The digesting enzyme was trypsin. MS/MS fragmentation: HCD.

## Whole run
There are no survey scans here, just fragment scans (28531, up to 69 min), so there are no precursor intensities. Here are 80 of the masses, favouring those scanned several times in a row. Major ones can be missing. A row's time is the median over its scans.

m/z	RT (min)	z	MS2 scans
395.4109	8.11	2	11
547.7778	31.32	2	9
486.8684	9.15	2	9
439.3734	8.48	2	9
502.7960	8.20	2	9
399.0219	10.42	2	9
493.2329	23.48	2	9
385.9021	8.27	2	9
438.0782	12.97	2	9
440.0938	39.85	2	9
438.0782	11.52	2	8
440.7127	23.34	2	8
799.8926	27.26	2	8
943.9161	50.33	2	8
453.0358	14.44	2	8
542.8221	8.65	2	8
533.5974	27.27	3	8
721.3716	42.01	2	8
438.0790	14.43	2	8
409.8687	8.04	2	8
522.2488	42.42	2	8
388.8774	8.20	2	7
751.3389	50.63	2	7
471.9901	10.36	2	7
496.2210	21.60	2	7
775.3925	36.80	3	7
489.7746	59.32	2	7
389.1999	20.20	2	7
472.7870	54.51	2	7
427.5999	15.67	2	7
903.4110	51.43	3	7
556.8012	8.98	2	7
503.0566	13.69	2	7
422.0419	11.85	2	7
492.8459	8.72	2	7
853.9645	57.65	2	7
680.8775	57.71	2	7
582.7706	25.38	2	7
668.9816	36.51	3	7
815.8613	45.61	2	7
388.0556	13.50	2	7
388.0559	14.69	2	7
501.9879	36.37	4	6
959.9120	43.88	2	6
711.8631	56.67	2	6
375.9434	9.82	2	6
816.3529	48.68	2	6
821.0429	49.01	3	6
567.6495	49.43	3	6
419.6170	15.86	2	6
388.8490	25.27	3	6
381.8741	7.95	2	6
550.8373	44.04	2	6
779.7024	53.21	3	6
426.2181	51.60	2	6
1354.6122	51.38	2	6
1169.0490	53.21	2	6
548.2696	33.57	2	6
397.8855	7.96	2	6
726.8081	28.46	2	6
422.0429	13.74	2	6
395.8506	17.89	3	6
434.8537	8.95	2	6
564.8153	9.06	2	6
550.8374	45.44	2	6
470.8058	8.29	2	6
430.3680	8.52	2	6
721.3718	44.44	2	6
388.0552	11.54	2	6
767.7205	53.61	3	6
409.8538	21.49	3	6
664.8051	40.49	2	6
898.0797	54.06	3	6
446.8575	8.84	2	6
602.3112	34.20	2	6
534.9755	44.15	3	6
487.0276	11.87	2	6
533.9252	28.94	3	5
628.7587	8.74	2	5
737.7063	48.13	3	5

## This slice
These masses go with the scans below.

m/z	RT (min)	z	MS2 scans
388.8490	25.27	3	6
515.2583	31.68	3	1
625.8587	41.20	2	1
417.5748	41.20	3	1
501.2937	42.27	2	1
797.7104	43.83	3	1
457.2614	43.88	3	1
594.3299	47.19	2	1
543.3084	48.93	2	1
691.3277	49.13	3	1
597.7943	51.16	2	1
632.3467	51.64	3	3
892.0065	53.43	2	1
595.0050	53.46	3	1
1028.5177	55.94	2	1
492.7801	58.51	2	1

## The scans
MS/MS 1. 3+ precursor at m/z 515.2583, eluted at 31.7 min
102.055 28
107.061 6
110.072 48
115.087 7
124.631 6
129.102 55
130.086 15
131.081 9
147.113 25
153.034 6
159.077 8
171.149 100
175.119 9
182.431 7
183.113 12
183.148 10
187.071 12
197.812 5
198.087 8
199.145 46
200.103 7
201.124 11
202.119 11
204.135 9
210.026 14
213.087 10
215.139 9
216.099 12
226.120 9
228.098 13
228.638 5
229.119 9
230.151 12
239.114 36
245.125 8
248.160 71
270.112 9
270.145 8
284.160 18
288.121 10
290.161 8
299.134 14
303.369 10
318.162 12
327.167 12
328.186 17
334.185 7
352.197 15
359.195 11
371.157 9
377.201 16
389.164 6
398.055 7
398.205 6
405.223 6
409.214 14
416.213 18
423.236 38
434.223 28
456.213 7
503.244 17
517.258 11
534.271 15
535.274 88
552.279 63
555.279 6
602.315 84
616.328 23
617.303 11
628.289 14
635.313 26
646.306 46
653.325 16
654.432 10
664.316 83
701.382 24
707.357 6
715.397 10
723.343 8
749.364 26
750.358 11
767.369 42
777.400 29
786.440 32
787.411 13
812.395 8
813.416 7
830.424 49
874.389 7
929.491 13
Peptide call: HTLAETNIETGETK - 99%
Ions assigned:
147.113: y1
248.160: y2
377.201: y3
434.223: y4
535.274: y5
664.316: y6
777.400: y7
239.114: b2
352.197: b3
423.236: b4
552.279: b5
653.325: b6
327.167: b6 2+
767.369: b7
129.102: y1-H2O
130.086: y1-NH3
230.151: y2-H2O
359.195: y3-H2O
416.213: y4-H2O
517.258: y5-H2O
646.306: y6-H2O
334.185: b3-H2O
405.223: b4-H2O
534.271: b5-H2O
635.313: b6-H2O
318.162: b6-H2O 2+
749.364: b7-H2O
131.081: int TG-CO
159.077: int TG
187.071: int GE
198.087: int TN-H2O
215.139: int TL
216.099: int TN
288.121: int ETG
389.164: int TGET
102.055: immonium E
110.072: immonium H
Another precursor seems to contribute: VVEVPQTEK, 2+, precursor 514.78. Ions: b2 199.145, b3 328.186, y5 602.315, y6 701.382, y7 830.424, y8 929.491

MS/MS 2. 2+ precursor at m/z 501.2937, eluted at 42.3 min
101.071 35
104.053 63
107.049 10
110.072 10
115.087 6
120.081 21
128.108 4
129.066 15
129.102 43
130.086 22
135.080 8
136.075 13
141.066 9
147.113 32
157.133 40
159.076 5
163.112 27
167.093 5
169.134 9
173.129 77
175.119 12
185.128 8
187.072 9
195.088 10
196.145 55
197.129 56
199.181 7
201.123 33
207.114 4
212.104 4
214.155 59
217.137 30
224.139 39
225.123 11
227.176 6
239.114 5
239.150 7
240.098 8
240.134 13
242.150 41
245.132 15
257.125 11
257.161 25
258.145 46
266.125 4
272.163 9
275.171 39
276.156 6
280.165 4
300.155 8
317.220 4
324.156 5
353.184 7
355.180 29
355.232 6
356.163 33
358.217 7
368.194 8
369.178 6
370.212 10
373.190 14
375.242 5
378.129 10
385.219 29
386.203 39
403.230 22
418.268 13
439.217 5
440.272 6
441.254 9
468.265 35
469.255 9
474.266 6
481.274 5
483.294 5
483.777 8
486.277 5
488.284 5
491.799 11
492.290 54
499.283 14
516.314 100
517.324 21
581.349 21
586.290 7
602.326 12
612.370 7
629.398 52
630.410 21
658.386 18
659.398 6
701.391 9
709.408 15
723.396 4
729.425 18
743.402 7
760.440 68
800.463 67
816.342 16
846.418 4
Peptide call: QLMILQQK - 99%
Ions assigned:
147.113: y1
275.171: y2
403.230: y3
516.314: y4
629.398: y5
760.440: y6
242.150: b2
373.190: b3
486.277: b4
129.102: y1-H2O
130.086: y1-NH3
257.161: y2-H2O
258.145: y2-NH3
385.219: y3-H2O
386.203: y3-NH3
499.283: y4-NH3
612.370: y5-NH3
224.139: b2-H2O
225.123: b2-NH3
355.180: b3-H2O
356.163: b3-NH3
468.265: b4-H2O
581.349: b5-H2O
709.408: b6-H2O
101.071: a1
214.155: a2
492.290: prec-H2O 2+
199.181: int IL-CO
217.137: int LM-CO
227.176: int IL
245.132: int LM
257.125: int QQ
355.232: int ILQ
358.217: int LMI
370.212: int LQQ
483.294: int ILQQ
104.053: immonium M
Another precursor seems to contribute: TVAAGLEALR, 2+, precursor 500.79. Ions: y1 175.119, b2 201.123, b3 272.163, y4 488.284, y6 658.386, y7 729.425, y8 800.463

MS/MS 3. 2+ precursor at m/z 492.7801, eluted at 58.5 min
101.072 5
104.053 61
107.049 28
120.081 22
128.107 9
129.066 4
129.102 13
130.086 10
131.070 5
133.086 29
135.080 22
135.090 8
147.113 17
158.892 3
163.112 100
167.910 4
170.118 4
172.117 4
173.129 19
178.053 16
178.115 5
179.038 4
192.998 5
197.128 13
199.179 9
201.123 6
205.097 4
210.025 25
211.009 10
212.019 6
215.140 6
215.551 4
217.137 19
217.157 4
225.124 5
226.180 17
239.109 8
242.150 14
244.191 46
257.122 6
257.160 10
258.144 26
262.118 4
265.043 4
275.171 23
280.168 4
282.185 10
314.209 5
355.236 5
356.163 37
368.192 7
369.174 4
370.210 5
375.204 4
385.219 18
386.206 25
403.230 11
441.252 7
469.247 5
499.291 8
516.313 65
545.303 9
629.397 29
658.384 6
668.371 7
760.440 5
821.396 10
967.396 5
Relative to scan 2, the neutral mass is about 17.03 Da lighter. Recurring here: that scan's y1, y2, y3, y4, y5 and y6. Shifted by that mass: that scan's b2 to 225.124, b3 to 356.163, b4 to 469.247.
Peptide call: [Gln->pyro-Glu]-QLMILQQK - 99%
Ions assigned:
147.113: y1
275.171: y2
403.230: y3
516.313: y4
629.397: y5
760.440: y6
225.124: b2
356.163: b3
469.247: b4
129.102: y1-H2O
130.086: y1-NH3
257.160: y2-H2O
258.144: y2-NH3
385.219: y3-H2O
386.206: y3-NH3
499.291: y4-NH3
197.128: a2
441.252: a4
355.236: int ILQ
370.210: int LQQ
101.072: immonium Q
104.053: immonium M

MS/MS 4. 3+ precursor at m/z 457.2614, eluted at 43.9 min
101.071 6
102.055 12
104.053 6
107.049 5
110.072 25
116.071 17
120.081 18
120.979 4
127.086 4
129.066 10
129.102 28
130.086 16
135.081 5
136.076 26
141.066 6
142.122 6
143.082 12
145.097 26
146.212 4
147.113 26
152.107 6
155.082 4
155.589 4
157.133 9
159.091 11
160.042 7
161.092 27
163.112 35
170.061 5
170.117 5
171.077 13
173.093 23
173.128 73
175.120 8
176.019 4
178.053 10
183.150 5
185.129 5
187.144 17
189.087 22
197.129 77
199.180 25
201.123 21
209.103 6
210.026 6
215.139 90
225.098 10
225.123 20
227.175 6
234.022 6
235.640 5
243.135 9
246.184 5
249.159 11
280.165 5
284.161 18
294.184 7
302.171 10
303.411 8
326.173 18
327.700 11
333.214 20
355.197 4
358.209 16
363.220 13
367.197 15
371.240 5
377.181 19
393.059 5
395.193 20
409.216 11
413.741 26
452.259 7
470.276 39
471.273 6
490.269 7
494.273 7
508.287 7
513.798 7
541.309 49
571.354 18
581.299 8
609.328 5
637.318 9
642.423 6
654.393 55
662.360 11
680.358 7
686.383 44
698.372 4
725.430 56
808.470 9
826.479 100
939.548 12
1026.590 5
Peptide call: ELTSITALAHSVK - 99%
Ions assigned:
147.113: y1
246.184: y2
333.214: y3
470.276: y4
235.640: y4 2+
541.309: y5
654.393: y6
327.700: y6 2+
725.430: y7
363.220: y7 2+
826.479: y8
413.741: y8 2+
1026.590: y10
513.798: y10 2+
243.135: b2
129.102: y1-H2O
130.086: y1-NH3
452.259: y4-H2O
808.470: y8-H2O
225.123: b2-H2O
326.173: b3-H2O
698.372: b7-H2O
102.055: a1
215.139: a2
145.097: int TA-CO
155.082: int TA-H2O
157.133: int AL-CO
161.092: int TS-CO
171.077: int TS-H2O
173.093: int TA
173.128: int SI-CO
185.129: int AL
189.087: int TS
201.123: int SI
209.103: int AH
225.098: int HS
284.161: int LTS-H2O
302.171: int LTS
409.216: int LAHS
110.072: immonium H

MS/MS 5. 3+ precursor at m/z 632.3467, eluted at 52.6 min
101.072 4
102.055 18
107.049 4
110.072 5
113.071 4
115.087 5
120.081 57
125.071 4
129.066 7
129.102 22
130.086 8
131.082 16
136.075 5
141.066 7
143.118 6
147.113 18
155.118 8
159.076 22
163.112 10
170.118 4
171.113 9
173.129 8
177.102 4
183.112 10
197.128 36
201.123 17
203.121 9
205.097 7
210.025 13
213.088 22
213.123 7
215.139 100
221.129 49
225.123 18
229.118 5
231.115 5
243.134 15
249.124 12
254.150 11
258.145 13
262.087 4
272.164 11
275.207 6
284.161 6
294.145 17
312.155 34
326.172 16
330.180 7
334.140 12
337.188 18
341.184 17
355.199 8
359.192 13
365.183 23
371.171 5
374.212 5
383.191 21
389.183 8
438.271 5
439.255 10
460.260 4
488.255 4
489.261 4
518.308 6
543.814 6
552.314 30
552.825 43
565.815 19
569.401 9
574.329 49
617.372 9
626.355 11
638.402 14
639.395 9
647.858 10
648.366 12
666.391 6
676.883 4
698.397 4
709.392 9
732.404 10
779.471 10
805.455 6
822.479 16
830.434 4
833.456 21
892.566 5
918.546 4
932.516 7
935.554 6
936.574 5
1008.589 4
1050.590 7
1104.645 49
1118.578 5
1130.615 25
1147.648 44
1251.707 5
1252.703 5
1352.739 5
Peptide call: unknown

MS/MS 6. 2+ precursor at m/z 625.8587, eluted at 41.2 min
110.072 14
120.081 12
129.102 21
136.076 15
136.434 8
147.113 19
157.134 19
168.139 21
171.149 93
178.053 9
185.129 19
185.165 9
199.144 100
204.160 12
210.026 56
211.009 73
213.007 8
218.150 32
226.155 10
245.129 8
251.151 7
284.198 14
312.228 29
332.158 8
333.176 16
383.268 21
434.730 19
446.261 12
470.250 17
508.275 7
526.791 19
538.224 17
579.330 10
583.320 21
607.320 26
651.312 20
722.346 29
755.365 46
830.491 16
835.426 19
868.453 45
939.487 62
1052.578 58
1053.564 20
Peptide call: VVIALGDHLN[Deamidated]AK - 98%
Ions assigned:
147.113: y1
218.150: y2
333.176: y3
446.261: y4
583.320: y5
755.365: y7
868.453: y8
434.730: y8 2+
939.487: y9
470.250: y9 2+
1052.578: y10
526.791: y10 2+
199.144: b2
312.228: b3
383.268: b4
129.102: y1-H2O
171.149: a2
157.134: int IA-CO
185.129: int IA
251.151: int HL
284.198: int VIA
110.072: immonium H

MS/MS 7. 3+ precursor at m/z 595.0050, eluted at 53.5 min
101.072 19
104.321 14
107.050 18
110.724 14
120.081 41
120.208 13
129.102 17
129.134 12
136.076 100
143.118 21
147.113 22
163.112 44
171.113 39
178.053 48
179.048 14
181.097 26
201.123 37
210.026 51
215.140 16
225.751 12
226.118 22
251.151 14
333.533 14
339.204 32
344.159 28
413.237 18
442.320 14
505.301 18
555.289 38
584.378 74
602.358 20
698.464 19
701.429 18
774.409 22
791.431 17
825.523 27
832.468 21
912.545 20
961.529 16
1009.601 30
Peptide call: VALEPTYPSQLPQLVK - 90%
Ions assigned:
147.113: y1
584.378: y5
825.523: y7
912.545: y8
1009.601: y9
505.301: y9 2+
171.113: b2
413.237: b4
774.409: b7
129.102: y1-H2O
143.118: a2
339.204: int QLP
101.072: immonium Q
136.076: immonium Y

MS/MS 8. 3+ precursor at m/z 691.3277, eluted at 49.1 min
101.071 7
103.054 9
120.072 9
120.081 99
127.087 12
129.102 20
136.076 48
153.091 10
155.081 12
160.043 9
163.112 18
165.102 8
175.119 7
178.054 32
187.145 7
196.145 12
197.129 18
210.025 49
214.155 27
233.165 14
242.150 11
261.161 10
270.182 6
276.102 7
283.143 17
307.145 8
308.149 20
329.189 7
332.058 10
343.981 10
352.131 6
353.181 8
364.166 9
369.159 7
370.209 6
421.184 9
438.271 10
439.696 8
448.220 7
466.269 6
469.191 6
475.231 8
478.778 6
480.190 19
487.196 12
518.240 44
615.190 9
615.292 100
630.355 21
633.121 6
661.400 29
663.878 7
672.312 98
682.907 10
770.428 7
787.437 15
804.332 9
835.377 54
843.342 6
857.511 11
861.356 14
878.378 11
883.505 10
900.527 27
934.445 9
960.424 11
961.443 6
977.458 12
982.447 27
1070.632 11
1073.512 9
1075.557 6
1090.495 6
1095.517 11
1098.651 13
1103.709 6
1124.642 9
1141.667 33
Peptide call: FGM[Oxidation]QPSR[Deamidated]GVLFYGPPGC[Carbamidomethyl]GK - 90%
Ions assigned:
364.166: y3
421.184: y4
518.240: y5
615.292: y6
308.149: y6 2+
672.312: y7
835.377: y8
982.447: y9
1095.517: y10
934.445: y17 2+
352.131: b3
480.190: b4
878.378: b8
439.696: b8 2+
977.458: b9
129.102: y1-H2O
804.332: b7-NH3
861.356: b8-NH3
960.424: b9-NH3
1073.512: b10-NH3
127.087: int GP-CO
155.081: int GP
233.165: int LF-CO
261.161: int LF
270.182: int GVL
276.102: int M[Oxidation]Q
101.071: immonium Q
120.081: immonium F
136.076: immonium Y

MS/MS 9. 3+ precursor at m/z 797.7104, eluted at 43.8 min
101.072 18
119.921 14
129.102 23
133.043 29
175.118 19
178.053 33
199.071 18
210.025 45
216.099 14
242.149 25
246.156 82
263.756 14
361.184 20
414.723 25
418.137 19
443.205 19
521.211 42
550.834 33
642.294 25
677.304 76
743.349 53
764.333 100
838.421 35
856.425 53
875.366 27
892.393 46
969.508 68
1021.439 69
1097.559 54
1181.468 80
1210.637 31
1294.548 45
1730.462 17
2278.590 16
Peptide call: AYAHAQTLLQLC[Carbamidomethyl]EQSGVC[Carbamidomethyl]DAR - 99%
Ions assigned:
175.118: y1
246.156: y2
361.184: y3
521.211: y4
677.304: y6
764.333: y7
892.393: y8
1021.439: y9
1181.468: y10
1294.548: y11
443.205: b4
642.294: b6
743.349: b7
856.425: b8
969.508: b9
1097.559: b10
1210.637: b11
875.366: y8-NH3
838.421: b8-H2O
216.099: int QS
242.149: int LQ
418.137: int C[Carbamidomethyl]EQ
101.072: immonium Q
133.043: immonium C(cam)

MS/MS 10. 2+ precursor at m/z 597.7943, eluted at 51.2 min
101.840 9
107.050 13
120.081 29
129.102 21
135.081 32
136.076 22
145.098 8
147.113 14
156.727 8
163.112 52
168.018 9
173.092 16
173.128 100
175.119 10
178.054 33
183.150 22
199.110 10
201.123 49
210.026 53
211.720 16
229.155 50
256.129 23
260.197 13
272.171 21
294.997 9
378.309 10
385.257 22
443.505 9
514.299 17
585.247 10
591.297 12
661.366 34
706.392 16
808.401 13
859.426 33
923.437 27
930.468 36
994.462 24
Peptide call: SLADM[Oxidation]FELPR - 99%
Ions assigned:
175.119: y1
272.171: y2
385.257: y3
514.299: y4
661.366: y5
808.401: y6
923.437: y7
994.462: y8
201.123: b2
859.426: y7-CH4SO
930.468: y8-CH4SO
173.128: a2
120.081: immonium F

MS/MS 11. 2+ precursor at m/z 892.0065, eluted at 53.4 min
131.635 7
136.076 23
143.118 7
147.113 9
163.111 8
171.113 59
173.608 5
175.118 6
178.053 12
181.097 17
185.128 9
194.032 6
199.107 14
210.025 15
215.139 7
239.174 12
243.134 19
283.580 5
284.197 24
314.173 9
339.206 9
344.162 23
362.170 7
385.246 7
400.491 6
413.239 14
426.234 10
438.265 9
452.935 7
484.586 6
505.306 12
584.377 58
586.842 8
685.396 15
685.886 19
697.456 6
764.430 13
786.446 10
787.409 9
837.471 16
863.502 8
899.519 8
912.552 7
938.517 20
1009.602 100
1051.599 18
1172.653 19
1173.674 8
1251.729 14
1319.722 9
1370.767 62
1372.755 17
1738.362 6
The same neutral mass as scan 7, at another charge and at about the same time. Recurring here: that scan's b2, b4, y1, y5, y8, y9 and y9 2+.
Peptide call: VALEPTYPSQLPQLVK - 99%
Ions assigned:
147.113: y1
584.377: y5
697.456: y6
912.552: y8
1009.602: y9
505.306: y9 2+
1172.653: y10
586.842: y10 2+
1370.767: y12
685.886: y12 2+
171.113: b2
284.197: b3
413.239: b4
143.118: a2
385.246: a4
181.097: int PT-H2O
185.128: int AL
199.107: int PT
215.139: int LE-CO
243.134: int LE
314.173: int ALE
344.162: int PTY-H2O
362.170: int PTY
426.234: int PSQL
136.076: immonium Y

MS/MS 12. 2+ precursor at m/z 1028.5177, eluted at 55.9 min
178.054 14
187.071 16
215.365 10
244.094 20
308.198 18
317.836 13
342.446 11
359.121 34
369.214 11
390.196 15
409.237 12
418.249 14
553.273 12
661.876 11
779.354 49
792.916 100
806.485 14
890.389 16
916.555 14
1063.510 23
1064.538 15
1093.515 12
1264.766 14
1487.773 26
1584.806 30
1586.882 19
Peptide call: DAGDLPPITIGVQPEYQDK - 99%
Ions assigned:
390.196: y3
553.273: y4
779.354: y6
1063.510: y9
1487.773: y13
1584.806: y14
792.916: y14 2+
187.071: b2
244.094: b3
359.121: b4
890.389: y7-NH3
308.198: int LPP

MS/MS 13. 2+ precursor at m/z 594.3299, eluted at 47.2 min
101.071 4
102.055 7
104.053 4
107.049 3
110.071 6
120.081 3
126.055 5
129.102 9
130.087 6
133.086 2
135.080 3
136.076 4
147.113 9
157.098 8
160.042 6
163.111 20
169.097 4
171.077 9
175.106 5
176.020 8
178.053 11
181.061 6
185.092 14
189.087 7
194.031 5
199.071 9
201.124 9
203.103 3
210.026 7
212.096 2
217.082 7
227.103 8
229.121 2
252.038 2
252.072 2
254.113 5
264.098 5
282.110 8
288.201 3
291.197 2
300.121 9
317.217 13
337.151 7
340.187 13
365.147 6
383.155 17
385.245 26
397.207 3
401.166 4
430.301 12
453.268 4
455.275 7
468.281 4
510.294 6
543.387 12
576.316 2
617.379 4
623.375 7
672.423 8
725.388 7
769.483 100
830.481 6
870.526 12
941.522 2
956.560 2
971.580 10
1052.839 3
Peptide call: ESTTPELLGLK - 99%
Ions assigned:
147.113: y1
317.217: y3
430.301: y4
543.387: y5
672.423: y6
769.483: y7
385.245: y7 2+
870.526: y8
971.580: y9
217.082: b2
129.102: y1-H2O
130.087: y1-NH3
199.071: b2-H2O
300.121: b3-H2O
401.166: b4-H2O
102.055: a1
189.087: a2
175.106: int TT-CO
185.092: int TT-H2O
203.103: int TT
227.103: int PE
340.187: int PEL
453.268: int PELL
510.294: int PELLG
623.375: int PELLGL

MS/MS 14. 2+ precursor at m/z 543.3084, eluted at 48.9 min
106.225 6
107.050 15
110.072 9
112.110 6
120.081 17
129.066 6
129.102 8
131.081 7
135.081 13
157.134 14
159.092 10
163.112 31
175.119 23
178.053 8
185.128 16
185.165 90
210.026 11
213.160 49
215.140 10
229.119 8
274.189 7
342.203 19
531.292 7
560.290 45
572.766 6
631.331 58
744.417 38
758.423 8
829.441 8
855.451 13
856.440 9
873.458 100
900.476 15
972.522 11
Peptide call: LVELAGWAAR - 99%
Ions assigned:
175.119: y1
560.290: y5
631.331: y6
744.417: y7
873.458: y8
972.522: y9
213.160: b2
342.203: b3
855.451: y8-H2O
185.165: a2
129.066: int AG
157.134: int LA-CO
185.128: int LA
229.119: int VE
159.092: immonium W

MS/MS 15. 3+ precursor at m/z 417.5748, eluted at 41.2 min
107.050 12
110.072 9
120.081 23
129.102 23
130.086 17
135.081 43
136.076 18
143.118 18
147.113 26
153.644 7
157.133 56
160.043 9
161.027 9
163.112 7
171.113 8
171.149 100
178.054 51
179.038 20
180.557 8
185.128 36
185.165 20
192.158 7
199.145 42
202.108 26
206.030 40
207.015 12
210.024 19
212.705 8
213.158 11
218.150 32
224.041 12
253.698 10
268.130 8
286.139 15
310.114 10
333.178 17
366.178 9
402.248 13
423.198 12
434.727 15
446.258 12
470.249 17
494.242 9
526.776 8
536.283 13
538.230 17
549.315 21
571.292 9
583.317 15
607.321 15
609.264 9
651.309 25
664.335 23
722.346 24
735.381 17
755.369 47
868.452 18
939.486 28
Same neutral mass as scan 6, in a different charge state and at about the same time. Recurring here: scan 6's y3, y4, y5, y7, y8, y8 2+, y9 and y9 2+.
Peptide call: VVIALGDHLN[Deamidated]AK - 99%
Ions assigned:
147.113: y1
218.150: y2
333.178: y3
446.258: y4
583.317: y5
755.369: y7
868.452: y8
434.727: y8 2+
939.486: y9
470.249: y9 2+
199.145: b2
129.102: y1-H2O
130.086: y1-NH3
171.149: a2
286.139: int LGD
310.114: int GDH
366.178: int DHL
423.198: int LGDH
110.072: immonium H

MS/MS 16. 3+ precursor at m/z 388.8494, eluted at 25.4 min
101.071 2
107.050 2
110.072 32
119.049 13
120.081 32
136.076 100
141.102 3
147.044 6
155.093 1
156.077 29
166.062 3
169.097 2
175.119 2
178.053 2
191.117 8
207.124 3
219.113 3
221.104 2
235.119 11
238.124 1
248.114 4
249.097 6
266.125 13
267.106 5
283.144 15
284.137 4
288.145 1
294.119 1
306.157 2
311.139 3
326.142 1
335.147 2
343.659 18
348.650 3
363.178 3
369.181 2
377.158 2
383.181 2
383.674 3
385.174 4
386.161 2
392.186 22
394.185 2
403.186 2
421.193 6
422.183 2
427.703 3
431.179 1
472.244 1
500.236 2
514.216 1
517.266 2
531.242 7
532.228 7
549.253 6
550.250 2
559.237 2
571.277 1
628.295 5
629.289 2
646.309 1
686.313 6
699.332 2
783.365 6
Peptide call: unidentified

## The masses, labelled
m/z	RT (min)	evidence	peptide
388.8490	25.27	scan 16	not assigned
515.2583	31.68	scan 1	HTLAETNIETGETK
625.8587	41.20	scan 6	VVIALGDHLN[Deamidated]AK
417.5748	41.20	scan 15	VVIALGDHLN[Deamidated]AK
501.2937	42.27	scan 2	QLMILQQK
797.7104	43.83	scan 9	AYAHAQTLLQLC[Carbamidomethyl]EQSGVC[Carbamidomethyl]DAR
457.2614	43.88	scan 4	ELTSITALAHSVK
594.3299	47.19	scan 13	ESTTPELLGLK
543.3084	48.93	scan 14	LVELAGWAAR
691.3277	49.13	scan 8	FGM[Oxidation]QPSR[Deamidated]GVLFYGPPGC[Carbamidomethyl]GK
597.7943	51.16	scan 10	SLADM[Oxidation]FELPR
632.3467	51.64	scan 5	not assigned
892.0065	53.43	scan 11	VALEPTYPSQLPQLVK
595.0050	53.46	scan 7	VALEPTYPSQLPQLVK
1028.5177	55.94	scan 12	DAGDLPPITIGVQPEYQDK
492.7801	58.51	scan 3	[Gln->pyro-Glu]-QLMILQQK